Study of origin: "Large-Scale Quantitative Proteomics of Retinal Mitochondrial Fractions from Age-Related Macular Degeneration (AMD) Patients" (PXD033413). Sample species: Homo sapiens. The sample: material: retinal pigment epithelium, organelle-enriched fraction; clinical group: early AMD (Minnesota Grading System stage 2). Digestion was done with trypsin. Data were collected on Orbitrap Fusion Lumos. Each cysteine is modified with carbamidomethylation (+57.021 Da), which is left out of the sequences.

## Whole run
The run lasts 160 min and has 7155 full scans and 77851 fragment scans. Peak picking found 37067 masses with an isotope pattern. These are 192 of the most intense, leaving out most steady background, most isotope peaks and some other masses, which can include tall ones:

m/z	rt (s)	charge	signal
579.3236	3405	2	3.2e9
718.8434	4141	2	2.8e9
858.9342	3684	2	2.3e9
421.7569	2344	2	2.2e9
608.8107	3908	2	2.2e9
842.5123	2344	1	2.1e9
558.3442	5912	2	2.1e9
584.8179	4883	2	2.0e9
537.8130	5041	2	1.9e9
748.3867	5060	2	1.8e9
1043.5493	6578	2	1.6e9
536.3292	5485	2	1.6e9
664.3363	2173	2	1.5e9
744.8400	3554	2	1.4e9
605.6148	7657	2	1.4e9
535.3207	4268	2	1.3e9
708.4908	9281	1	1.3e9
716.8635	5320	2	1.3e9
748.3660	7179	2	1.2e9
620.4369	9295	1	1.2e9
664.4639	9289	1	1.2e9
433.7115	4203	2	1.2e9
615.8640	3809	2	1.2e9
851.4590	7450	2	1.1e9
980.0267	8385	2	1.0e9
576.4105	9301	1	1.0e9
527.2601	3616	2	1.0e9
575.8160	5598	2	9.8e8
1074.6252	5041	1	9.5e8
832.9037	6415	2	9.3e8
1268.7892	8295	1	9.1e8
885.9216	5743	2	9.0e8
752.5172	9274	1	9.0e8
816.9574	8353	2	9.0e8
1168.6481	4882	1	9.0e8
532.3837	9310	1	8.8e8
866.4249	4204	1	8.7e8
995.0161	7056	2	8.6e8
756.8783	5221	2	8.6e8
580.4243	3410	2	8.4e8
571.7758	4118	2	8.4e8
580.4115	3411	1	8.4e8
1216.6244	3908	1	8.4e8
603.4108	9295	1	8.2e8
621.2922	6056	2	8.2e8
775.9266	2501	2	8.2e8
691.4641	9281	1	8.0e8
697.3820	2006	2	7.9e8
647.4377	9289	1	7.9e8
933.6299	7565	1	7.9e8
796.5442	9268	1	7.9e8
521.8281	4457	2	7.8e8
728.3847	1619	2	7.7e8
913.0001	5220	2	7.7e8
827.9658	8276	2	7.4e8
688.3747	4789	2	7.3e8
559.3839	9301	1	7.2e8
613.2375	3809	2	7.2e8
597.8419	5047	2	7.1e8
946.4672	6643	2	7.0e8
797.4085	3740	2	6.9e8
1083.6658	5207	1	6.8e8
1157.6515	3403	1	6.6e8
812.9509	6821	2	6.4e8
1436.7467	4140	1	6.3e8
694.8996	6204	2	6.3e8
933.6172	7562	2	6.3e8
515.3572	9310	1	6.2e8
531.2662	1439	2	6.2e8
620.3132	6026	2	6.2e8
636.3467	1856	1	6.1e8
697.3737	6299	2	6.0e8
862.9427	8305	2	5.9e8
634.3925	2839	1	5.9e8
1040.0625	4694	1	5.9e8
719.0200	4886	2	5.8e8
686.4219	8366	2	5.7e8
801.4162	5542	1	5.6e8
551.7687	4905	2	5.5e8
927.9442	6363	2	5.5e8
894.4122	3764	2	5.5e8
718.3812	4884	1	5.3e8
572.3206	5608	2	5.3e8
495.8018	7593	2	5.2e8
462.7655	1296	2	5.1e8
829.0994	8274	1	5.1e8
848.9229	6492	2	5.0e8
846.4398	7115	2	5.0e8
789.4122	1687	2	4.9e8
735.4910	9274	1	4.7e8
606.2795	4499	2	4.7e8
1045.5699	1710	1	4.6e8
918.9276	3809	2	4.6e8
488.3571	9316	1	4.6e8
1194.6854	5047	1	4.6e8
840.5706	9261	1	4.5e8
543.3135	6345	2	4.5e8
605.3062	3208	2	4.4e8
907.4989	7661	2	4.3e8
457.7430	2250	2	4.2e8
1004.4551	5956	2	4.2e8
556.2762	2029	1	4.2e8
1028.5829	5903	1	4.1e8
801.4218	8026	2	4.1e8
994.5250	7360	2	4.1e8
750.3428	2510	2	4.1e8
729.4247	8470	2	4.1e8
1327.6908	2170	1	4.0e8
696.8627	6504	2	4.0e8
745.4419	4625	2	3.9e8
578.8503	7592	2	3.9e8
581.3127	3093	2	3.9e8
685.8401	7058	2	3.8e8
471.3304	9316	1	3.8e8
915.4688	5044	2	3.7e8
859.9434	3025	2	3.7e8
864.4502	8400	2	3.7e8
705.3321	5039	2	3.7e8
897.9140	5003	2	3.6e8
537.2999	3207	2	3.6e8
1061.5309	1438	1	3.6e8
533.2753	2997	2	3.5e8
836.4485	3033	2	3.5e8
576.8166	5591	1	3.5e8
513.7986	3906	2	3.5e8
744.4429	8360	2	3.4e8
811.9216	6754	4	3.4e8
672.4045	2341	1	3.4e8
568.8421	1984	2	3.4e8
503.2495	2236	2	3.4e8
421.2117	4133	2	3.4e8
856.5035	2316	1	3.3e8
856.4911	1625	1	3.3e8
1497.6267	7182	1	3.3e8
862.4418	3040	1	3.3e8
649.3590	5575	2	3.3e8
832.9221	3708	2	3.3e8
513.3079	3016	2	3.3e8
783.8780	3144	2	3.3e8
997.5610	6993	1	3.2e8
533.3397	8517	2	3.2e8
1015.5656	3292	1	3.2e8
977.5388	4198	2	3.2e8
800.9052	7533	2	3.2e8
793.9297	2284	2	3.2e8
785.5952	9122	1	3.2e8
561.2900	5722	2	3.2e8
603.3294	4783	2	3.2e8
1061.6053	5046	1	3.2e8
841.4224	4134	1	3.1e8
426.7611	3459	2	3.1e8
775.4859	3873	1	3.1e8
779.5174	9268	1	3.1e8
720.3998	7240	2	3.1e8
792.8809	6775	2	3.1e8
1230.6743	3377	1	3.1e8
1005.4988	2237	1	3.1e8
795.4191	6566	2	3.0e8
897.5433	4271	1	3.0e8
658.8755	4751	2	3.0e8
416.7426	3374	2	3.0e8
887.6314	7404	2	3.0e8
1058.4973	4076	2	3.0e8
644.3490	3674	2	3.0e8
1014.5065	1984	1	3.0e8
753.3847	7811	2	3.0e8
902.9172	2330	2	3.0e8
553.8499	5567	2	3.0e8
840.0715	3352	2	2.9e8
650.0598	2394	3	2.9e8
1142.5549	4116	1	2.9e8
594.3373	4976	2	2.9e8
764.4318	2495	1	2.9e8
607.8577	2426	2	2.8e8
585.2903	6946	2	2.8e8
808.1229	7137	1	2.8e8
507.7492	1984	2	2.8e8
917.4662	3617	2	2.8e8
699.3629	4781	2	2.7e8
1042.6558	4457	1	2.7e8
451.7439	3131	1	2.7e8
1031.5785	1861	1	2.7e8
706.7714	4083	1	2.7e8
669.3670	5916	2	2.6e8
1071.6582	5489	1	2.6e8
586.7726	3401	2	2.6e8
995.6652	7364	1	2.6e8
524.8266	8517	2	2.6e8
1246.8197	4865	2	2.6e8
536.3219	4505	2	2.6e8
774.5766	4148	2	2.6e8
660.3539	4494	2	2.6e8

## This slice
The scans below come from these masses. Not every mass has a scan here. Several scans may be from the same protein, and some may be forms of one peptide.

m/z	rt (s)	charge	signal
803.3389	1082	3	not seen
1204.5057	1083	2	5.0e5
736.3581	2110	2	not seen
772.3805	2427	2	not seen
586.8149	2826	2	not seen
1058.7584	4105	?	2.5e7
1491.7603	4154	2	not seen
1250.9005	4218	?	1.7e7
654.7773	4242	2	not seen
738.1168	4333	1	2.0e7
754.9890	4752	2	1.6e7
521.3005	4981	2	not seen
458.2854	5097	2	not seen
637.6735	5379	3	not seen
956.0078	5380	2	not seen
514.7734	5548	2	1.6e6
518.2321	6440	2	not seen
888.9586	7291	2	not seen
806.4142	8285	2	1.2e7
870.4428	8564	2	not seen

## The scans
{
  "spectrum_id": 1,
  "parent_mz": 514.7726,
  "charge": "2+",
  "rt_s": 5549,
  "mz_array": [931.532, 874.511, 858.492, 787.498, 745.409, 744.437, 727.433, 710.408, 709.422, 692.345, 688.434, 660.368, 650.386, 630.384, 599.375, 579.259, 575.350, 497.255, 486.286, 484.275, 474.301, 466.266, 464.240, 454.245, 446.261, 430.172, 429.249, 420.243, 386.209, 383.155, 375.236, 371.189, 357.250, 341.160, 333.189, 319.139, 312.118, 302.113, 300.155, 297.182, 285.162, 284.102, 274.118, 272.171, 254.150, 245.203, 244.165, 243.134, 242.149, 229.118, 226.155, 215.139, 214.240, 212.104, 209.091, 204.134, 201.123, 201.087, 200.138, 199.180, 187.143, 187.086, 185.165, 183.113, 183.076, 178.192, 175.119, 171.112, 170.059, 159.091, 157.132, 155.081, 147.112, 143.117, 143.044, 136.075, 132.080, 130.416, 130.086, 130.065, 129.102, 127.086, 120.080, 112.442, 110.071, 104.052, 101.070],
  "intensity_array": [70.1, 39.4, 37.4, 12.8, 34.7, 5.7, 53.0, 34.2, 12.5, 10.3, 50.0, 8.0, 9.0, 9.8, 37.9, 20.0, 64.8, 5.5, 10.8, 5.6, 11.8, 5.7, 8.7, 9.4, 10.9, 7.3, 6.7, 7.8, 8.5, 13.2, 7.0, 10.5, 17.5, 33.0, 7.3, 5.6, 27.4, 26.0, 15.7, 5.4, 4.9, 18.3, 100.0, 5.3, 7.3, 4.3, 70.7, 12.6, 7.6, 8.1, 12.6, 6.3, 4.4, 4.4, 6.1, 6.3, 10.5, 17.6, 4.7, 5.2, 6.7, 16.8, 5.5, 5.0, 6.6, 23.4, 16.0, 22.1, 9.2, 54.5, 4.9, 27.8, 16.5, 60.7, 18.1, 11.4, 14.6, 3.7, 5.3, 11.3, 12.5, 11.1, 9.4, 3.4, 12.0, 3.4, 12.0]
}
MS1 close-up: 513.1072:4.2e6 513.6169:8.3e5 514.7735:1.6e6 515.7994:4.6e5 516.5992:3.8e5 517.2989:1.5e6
Annotated peaks:
101.070: Q immonium
129.102: y1-H2O
130.086: y1-NH3
147.112: y1
159.091: W immonium
226.155: y2-H2O
244.165: y2
274.118: a2
284.102: b2-H2O
302.113: b2
357.250: y3
371.189: QLE internal
430.172: b3
484.275: QLEL internal
486.286: y4
599.375: y5
709.422: y6-H2O
710.408: y6-NH3
727.433: y6
Leading candidate: DWQLELPK 0.99
Protein: Transient receptor potential cation channel subfamily M member 1 (TRPM1, Q7Z4N2)

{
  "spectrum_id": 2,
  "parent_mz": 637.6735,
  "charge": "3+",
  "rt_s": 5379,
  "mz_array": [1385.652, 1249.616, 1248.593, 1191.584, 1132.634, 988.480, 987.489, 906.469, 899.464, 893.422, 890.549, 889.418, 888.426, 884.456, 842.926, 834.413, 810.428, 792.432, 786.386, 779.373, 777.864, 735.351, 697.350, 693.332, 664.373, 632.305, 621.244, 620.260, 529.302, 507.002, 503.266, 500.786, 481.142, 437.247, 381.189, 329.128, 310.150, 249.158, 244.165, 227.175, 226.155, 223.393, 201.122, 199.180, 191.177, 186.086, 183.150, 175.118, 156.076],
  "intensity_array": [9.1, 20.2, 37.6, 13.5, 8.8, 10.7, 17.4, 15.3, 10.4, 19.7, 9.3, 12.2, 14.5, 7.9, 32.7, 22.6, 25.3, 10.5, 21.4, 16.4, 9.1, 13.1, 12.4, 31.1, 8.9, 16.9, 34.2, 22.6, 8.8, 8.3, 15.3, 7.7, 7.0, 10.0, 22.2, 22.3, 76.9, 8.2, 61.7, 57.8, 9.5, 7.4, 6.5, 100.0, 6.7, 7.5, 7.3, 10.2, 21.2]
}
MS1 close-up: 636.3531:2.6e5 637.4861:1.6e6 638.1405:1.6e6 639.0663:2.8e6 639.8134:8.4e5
Annotated peaks:
199.180: a2
201.122: IS internal
226.155: y2-H2O
227.175: b2
244.165: y2
381.189: y6-H2O++
437.247: ISVH internal
503.266: y4
632.305: y5
693.332: y12++
777.864: y14-NH3++
779.373: y6
786.386: y14++
834.413: y15-NH3++
842.926: y15++
890.549: b9
893.422: y7
899.464: y16++
1132.634: b11
1191.584: y10
1248.593: y11
1385.652: y12
Leading candidate: LLISVHGGLQNFEMQPK 0.99
Protein: Transient receptor potential cation channel subfamily M member 1 (TRPM1, Q7Z4N2)

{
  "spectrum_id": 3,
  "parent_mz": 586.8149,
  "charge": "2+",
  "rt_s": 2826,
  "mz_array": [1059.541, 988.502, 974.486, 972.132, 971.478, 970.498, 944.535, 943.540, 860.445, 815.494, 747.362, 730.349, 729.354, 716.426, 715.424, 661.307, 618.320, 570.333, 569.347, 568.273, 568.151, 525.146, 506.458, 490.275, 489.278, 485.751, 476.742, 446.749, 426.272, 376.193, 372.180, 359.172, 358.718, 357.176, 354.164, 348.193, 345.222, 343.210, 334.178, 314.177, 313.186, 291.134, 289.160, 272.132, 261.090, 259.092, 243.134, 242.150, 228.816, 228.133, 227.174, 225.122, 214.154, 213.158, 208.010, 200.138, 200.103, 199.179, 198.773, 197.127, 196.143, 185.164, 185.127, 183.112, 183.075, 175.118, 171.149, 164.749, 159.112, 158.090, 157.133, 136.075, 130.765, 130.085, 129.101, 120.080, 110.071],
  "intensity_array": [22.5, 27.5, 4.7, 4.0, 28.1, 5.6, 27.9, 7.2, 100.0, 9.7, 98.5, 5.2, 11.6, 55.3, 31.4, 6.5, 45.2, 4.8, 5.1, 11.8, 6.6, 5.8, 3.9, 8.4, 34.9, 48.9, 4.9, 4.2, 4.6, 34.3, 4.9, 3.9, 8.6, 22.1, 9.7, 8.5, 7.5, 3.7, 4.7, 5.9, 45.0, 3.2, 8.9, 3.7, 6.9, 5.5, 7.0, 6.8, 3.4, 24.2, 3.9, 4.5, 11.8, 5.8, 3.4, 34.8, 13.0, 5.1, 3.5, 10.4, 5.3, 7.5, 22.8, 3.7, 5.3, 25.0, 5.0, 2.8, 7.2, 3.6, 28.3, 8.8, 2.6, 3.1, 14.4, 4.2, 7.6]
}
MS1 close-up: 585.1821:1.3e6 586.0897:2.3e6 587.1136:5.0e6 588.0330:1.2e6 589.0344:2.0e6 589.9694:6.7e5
Annotated peaks:
157.133: a2
158.090: y1-NH3
175.118: y1
185.127: b2
200.103: AQ internal
214.154: QL-CO internal
225.122: LE-H2O internal
242.150: QL internal
243.134: LE internal
259.092: EE internal
272.132: y2-NH3
289.160: y2
313.186: b3
376.193: y3
426.272: b4
485.751: y8-H2O++
489.278: y4
618.320: y5
729.354: y6-H2O
747.362: y6
860.445: y7
970.498: y8-H2O
971.478: y8-NH3
988.502: y8
1059.541: y9
Leading candidate: LAQLEELSNR 0.99
Protein: Transient receptor potential cation channel subfamily M member 1 (TRPM1, Q7Z4N2)
Probable co-eluting peptide: NIEVPFKPAR [z=2] - b2 228.133, y3 343.210, b3 357.176, y6 715.424, y8 943.540

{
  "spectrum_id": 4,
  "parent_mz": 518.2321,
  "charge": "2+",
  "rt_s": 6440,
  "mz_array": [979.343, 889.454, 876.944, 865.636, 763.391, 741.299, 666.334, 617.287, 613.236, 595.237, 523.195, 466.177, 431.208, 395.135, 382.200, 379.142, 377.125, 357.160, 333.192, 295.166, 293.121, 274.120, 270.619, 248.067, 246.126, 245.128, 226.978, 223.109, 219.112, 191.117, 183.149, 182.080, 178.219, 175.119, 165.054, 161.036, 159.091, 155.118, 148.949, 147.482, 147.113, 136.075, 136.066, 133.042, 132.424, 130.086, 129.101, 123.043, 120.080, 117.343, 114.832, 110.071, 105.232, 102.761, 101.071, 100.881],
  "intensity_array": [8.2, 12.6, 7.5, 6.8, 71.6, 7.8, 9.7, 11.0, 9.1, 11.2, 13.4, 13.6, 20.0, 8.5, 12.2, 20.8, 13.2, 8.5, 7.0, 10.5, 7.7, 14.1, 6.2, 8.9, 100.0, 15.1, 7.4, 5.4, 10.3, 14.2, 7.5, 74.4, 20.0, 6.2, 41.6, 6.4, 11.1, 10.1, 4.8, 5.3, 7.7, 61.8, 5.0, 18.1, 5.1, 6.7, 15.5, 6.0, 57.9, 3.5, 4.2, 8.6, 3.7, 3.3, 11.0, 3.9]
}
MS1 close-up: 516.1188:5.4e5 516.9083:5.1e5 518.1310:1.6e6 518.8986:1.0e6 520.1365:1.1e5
Annotated peaks:
101.071: Q immonium
120.080: F immonium
133.042: C(cam) immonium
136.075: Y immonium
182.080: y1
191.117: a2
219.112: b2
295.166: y2
377.125: FCS-H2O internal
379.142: b3
395.135: FCS internal
466.177: b4
523.195: CSFQ internal
595.237: b5-H2O
613.236: b5
741.299: b6
Leading candidate: AFCSFQIY 0.99
Protein: Cystatin-C (CST3, P01034)

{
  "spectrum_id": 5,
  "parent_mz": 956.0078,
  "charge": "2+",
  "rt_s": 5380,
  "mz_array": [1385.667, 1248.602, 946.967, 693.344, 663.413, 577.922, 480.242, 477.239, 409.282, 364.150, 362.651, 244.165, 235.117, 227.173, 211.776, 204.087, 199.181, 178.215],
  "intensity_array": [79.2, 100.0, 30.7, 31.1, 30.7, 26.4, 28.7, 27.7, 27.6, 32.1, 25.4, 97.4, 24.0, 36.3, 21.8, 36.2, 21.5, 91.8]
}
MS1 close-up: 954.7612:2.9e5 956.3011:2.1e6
Same neutral mass as scan 2, at another charge and at about the same time. The peaks in common include scan 2's b2, y2, y11, y12 and y12++.
Annotated peaks:
199.181: a2
227.173: b2
244.165: y2
409.282: b4-H2O
663.413: b6
693.344: y12++
1248.602: y11
1385.667: y12
Leading candidate: LLISVHGGLQNFEMQPK 0.90
Protein: Transient receptor potential cation channel subfamily M member 1 (TRPM1, Q7Z4N2)

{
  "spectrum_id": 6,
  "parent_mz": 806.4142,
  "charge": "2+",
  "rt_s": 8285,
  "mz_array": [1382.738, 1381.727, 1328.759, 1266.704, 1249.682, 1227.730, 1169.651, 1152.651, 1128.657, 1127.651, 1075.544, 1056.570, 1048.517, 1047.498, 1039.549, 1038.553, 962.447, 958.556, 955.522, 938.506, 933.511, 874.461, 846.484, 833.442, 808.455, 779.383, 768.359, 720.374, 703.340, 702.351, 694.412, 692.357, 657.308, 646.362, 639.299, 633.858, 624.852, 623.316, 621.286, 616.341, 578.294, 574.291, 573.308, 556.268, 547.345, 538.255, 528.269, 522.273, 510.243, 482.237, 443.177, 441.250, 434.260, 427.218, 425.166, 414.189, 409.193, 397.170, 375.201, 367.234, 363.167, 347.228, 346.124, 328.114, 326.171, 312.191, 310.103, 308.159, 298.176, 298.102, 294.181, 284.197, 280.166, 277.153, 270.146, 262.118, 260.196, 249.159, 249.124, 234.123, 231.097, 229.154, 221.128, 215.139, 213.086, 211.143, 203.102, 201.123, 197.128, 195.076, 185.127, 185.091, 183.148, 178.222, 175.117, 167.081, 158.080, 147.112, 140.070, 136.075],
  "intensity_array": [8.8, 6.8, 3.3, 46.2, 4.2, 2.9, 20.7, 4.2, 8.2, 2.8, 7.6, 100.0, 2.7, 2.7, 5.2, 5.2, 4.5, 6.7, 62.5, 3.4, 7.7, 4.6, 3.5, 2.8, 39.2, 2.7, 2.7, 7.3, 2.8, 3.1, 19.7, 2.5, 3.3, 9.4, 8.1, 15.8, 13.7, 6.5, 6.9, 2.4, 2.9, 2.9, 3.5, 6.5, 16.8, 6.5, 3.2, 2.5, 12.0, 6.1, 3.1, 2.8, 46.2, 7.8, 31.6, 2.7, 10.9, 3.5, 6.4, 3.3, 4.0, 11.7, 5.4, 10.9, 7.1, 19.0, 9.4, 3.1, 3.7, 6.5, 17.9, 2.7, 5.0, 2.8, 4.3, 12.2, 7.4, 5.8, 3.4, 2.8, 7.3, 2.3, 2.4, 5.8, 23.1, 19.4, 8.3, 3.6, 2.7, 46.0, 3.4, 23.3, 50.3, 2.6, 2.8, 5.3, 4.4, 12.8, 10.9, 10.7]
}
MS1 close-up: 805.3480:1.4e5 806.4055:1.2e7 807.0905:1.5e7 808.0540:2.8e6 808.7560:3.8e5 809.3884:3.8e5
Annotated peaks:
147.112: y1
183.148: PL-CO internal
197.128: LT-H2O internal
201.123: IS internal
203.102: a2
211.143: PL internal
213.086: b2-H2O
215.139: LT internal
221.128: TF-CO internal
231.097: b2
234.123: FN-CO internal
249.124: TF internal
260.196: y2
262.118: FN internal
294.181: PLT-H2O internal
312.191: PLT internal
326.171: DPL internal
328.114: b3-H2O
346.124: b3
347.228: y3
363.167: TFN internal
375.201: NFI internal
425.166: b4-H2O
427.218: TDPL internal
434.260: y4
443.177: b4
522.273: FNFI internal
538.255: b5-H2O
547.345: y5
624.852: y11-H2O++
633.858: y11++
639.299: b6-H2O
657.308: b6
694.412: y6
720.374: PLTFNF internal
808.455: y7
955.522: y8
1038.553: y9-H2O
1039.549: y9-NH3
1056.570: y9
1169.651: y10
1249.682: y11-NH3
1266.704: y11
1381.727: y12
1382.738: y12 isotope
Leading candidate: ETDPLTFNFISSLK 0.99
Protein: Inactive phospholipase D5 (PLD5, Q8N7P1)

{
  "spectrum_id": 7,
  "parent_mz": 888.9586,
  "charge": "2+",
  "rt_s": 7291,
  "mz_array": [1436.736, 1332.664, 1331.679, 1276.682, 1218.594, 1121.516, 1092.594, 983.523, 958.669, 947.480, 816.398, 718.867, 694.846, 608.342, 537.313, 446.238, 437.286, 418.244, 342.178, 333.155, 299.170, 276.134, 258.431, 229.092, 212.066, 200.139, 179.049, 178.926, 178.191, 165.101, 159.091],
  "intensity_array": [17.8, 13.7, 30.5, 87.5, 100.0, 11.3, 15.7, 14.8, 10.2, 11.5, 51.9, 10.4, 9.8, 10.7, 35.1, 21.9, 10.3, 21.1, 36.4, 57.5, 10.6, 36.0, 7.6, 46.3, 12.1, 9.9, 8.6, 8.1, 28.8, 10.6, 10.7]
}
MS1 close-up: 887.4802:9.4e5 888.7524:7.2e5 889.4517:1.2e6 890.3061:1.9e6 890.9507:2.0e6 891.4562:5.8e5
Annotated peaks:
159.091: W immonium
276.134: b2
299.170: QGI internal
333.155: b3
418.244: a4
446.238: b4
947.480: y8
1218.594: y11
1331.679: y12
Leading candidate: FQGILPSSGSEDLLWK 0.90
Protein: Lysosomal-trafficking regulator (LYST, Q99698)
Probable co-eluting peptide: NNLCPSGSNIISNLFK [z=2] - b2 229.092, b3 342.178, y5 608.342, y10 1092.594, y12 1276.682

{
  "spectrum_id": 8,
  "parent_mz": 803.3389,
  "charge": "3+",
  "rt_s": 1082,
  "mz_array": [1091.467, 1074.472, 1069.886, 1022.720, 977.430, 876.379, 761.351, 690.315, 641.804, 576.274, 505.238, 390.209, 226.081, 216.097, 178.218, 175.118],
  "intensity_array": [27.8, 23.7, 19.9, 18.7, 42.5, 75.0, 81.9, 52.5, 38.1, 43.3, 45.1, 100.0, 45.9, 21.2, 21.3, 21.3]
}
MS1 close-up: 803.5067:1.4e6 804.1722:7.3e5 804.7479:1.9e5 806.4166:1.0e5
Annotated peaks:
175.118: y1
216.097: a2
226.081: b2-H2O
390.209: y4
505.238: y5
576.274: y6
690.315: y7
761.351: y8
876.379: y9
977.430: y10
1091.467: y11
Leading candidate: ENEDGKEKEEENTDANADAGSR 0.90
Protein: Transient receptor potential cation channel subfamily M member 1 (TRPM1, Q7Z4N2)

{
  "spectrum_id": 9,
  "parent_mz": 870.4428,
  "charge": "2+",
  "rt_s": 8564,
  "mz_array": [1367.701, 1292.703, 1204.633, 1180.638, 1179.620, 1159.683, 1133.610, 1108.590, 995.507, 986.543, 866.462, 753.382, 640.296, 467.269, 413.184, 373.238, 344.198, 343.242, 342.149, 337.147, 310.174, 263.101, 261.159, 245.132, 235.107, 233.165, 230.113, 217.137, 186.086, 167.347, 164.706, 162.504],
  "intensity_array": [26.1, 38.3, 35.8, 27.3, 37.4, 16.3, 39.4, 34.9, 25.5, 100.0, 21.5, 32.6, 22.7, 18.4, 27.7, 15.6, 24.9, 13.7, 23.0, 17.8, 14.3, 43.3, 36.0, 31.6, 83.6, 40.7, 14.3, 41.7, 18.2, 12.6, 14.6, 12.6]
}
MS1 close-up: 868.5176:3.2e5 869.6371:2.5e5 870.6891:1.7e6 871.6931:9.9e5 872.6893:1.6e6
Annotated peaks:
235.107: a2
263.101: b2
310.174: y2
640.296: y5
753.382: y6
866.462: y7
995.507: y8
1108.590: y9
1179.620: y10
1292.703: y11
Leading candidate: DFGQLALELLDQSYK 0.99
Protein: Transient receptor potential cation channel subfamily M member 1 (TRPM1, Q7Z4N2)

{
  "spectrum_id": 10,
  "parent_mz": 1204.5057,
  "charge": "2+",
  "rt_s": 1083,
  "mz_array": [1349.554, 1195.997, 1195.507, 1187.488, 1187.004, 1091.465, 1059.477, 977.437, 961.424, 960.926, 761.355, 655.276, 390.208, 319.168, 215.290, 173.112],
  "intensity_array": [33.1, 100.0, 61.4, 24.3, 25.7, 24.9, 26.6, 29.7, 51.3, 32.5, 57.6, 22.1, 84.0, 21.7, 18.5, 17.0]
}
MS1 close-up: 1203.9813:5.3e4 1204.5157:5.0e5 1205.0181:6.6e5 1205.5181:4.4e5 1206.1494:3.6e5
Same neutral mass as scan 8, at another charge and at about the same time. Recurring here: that scan's y4, y8, y10 and y11.
Annotated peaks:
319.168: y3
390.208: y4
655.276: b6-H2O
761.355: y8
960.926: y18++
961.424: y18++ isotope
977.437: y10
1059.477: b9
1091.465: y11
1195.507: p-H2O++
1195.997: p-NH3++
1349.554: y13
Leading candidate: ENEDGKEKEEENTDANADAGSR 0.90
Protein: Transient receptor potential cation channel subfamily M member 1 (TRPM1, Q7Z4N2)

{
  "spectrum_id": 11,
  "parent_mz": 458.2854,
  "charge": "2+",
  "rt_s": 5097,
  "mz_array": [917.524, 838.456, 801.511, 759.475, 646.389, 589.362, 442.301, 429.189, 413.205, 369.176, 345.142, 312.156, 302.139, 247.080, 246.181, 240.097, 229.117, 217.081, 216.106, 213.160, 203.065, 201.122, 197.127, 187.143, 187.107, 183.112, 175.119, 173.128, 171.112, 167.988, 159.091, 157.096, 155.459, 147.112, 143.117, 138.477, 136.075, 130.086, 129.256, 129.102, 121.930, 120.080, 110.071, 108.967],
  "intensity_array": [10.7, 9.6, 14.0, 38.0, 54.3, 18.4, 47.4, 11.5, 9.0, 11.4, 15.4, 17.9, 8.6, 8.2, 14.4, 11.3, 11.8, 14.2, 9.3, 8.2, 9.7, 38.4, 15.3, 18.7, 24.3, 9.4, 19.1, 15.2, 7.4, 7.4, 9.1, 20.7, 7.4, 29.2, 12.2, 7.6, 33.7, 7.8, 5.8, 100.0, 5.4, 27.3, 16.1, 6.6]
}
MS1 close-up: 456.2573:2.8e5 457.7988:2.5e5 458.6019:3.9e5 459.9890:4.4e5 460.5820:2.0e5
Annotated peaks:
120.080: F immonium
129.102: a2
130.086: y1-NH3
143.117: LG-CO internal
147.112: y1
157.096: b2
171.112: LG internal
197.127: PV internal
213.160: VL internal
246.181: y2
442.301: y4
589.362: y5
646.389: y6
759.475: y7
Leading candidate: GVLGFPVVK 0.99
Protein: Lysosomal-trafficking regulator (LYST, Q99698)

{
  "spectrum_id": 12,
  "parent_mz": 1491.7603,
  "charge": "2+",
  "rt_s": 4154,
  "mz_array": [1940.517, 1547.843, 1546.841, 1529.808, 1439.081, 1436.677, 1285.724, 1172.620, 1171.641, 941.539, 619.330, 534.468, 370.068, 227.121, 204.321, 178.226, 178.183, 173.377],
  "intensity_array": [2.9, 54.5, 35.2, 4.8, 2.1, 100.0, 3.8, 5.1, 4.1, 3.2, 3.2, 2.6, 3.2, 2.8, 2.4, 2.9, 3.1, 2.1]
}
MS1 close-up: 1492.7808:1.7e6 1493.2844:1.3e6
Annotated peaks:
1436.677: b13
1529.808: y14-NH3
1546.841: y14
1547.843: y14 isotope
Leading candidate: (+42.01)-MGNTVHRTLPESAFADTLTPARLSQAR 0.60 / anything else 0.40
Protein: Isoform 2 of E3 ubiquitin-protein ligase NEURL1B (NEURL1B, A8MQ27-2), if the peptide is right

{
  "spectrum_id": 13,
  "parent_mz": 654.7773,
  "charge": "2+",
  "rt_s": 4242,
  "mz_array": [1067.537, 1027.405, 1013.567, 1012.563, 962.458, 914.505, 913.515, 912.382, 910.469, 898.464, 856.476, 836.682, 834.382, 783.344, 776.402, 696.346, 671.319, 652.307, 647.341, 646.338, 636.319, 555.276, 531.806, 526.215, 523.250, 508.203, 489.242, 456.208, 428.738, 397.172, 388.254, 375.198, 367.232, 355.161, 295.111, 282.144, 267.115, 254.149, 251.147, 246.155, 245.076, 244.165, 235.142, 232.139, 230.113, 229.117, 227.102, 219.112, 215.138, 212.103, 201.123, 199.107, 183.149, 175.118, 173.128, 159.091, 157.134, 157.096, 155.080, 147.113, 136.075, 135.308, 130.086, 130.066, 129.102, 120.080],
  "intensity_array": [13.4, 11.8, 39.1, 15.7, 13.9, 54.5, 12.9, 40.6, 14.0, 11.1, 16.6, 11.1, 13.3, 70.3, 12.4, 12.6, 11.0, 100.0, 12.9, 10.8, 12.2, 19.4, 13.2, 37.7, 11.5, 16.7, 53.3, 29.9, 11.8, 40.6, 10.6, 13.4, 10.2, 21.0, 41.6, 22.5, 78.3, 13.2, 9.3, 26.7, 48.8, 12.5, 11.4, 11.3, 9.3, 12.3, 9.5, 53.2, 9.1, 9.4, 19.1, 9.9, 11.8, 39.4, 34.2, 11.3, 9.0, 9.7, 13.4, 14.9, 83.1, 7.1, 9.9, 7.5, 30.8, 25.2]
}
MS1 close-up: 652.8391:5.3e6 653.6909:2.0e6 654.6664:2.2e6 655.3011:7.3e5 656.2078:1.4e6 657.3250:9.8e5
Annotated peaks:
136.075: Y immonium
175.118: y1
246.155: y2
254.149: a3
282.144: b3
375.198: y3
397.172: b4
489.242: y4
508.203: b5-H2O
526.215: b5
652.307: y5
783.344: y6
912.382: y7
1027.405: y8
Leading candidate: (-17.03)-QGLDEMYNEAR 0.99
Protein: RUN and FYVE domain-containing protein 2 (RUFY2, Q8WXA3)

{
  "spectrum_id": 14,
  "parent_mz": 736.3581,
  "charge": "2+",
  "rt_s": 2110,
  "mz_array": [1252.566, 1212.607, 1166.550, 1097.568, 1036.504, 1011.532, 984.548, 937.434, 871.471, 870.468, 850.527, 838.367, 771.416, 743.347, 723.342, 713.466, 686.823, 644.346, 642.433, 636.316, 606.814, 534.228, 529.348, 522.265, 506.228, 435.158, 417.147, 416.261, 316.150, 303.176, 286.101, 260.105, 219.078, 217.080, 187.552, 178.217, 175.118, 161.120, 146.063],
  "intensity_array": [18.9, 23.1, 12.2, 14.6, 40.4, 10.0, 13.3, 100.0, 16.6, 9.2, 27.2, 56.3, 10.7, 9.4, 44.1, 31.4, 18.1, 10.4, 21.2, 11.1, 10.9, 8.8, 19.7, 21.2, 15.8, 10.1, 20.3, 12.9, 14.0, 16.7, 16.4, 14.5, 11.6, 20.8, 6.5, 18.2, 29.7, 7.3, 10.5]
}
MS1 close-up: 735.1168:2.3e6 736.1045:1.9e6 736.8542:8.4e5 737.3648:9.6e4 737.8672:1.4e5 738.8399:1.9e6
Annotated peaks:
175.118: y1
260.105: b2
303.176: y2
416.261: y3
529.348: y4
606.814: y10++
642.433: y5
686.823: y11++
713.466: y6
850.527: y7
1097.568: y9
1212.607: y10
Leading candidate: VCDSCHALLIQR 0.99
Protein: RUN and FYVE domain-containing protein 2 (RUFY2, Q8WXA3)

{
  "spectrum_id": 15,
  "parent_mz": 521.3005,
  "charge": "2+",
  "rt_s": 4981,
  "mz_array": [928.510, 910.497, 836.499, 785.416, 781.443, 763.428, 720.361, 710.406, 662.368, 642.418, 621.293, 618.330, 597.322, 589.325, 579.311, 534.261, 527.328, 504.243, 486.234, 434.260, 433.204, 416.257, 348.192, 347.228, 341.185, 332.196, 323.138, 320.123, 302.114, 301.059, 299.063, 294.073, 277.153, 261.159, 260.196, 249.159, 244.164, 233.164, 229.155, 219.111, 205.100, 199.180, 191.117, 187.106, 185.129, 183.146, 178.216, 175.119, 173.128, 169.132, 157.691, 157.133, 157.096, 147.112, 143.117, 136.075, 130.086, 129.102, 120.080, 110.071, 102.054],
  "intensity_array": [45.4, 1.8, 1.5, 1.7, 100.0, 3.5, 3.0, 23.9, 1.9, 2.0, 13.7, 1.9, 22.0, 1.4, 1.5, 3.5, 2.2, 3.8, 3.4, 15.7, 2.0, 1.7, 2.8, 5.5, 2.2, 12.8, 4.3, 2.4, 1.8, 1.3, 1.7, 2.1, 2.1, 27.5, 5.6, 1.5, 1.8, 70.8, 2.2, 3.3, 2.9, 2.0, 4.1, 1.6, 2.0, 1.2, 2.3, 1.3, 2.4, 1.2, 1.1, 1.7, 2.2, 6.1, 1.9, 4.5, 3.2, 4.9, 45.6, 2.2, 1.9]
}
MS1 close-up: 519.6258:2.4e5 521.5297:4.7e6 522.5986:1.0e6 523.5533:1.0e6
Annotated peaks:
120.080: F immonium
129.102: y1-H2O
130.086: y1-NH3
136.075: Y immonium
147.112: y1
157.133: AL-CO internal
185.129: AL internal
191.117: FA-CO internal
219.111: FA internal
233.164: a2
249.159: LY-CO internal
260.196: y2
261.159: b2
277.153: LY internal
332.196: b3
347.228: y3
348.192: ALY internal
434.260: y4
579.311: y5-H2O
597.322: y5
710.406: y6
763.428: y7-H2O
781.443: y7
910.497: y8-H2O
928.510: y8
Leading candidate: IFALYSSLK 0.99
Protein: Inactive phospholipase D5 (PLD5, Q8N7P1)

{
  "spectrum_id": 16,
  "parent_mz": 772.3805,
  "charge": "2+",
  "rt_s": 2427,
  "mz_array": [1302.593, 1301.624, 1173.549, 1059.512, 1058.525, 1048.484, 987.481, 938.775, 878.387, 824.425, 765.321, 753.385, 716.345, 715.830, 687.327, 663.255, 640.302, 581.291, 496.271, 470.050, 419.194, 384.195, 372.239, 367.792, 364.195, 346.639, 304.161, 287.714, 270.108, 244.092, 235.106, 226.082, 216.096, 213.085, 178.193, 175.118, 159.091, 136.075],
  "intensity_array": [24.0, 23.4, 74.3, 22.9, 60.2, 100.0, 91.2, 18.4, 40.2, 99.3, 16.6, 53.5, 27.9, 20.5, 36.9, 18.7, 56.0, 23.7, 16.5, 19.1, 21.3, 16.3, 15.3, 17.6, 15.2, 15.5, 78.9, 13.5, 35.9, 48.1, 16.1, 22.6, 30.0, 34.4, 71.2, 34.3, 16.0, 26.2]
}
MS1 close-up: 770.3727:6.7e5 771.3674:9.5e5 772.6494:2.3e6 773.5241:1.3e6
Annotated peaks:
175.118: y1
270.108: GPD internal
304.161: y2
419.194: y3
496.271: b5
581.291: y10++
663.255: y5
687.327: y12++
715.830: y13++
878.387: y7
1048.484: y9
Leading candidate: LGPDIGISKEDDER 0.99
Protein: Transient receptor potential cation channel subfamily M member 1 (TRPM1, Q7Z4N2)
Probable co-eluting peptide: NEQDAYAINSYTR [z=2] - b2 244.092, y5 640.302, y6 753.385, y7 824.425, y8 987.481, y9 1058.525, y10 1173.549

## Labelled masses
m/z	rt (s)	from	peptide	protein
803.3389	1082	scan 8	ENEDGKEKEEENTDANADAGSR	TRPM1
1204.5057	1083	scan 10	ENEDGKEKEEENTDANADAGSR	TRPM1
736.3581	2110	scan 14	VCDSCHALLIQR	RUFY2
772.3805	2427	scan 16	LGPDIGISKEDDER	TRPM1
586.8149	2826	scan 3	LAQLEELSNR	TRPM1
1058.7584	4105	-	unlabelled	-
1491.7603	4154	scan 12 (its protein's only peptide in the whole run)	(+42.01)-MGNTVHRTLPESAFADTLTPARLSQAR (uncertain)	NEURL1B, if the peptide is right (rests on one peptide)
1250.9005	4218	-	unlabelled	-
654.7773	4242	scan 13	(-17.03)-QGLDEMYNEAR	RUFY2
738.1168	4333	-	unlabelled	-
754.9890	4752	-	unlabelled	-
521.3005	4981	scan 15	IFALYSSLK	PLD5
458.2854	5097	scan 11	GVLGFPVVK	LYST
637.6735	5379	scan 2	LLISVHGGLQNFEMQPK	TRPM1
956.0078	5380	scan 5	LLISVHGGLQNFEMQPK	TRPM1
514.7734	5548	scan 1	DWQLELPK	TRPM1
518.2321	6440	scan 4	AFCSFQIY	CST3
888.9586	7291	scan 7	FQGILPSSGSEDLLWK	LYST
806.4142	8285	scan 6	ETDPLTFNFISSLK	PLD5
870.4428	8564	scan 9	DFGQLALELLDQSYK	TRPM1

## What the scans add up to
- Scans 1, 2, 3, 5, 8, 9, 10 and 16: 6 peptides of Transient receptor potential cation channel subfamily M member 1 (TRPM1, Q7Z4N2). These scans cover residues 91-115, 675-689, 779-800, 1217-1226 and 1354-1367 of its 1603 residues.
- Scans 6 and 15: 2 peptides of Inactive phospholipase D5 (PLD5, Q8N7P1). These scans cover residues 266-274 and 387-400 of its 536 residues.
- Scans 7 and 11: 2 peptides of Lysosomal-trafficking regulator (LYST, Q99698). These scans cover residues 674-689 and 2193-2201 of its 3801 residues.
- Scans 13 and 14: 2 peptides of RUN and FYVE domain-containing protein 2 (RUFY2, Q8WXA3). These scans cover residues 292-302 and 589-600 of its 606 residues.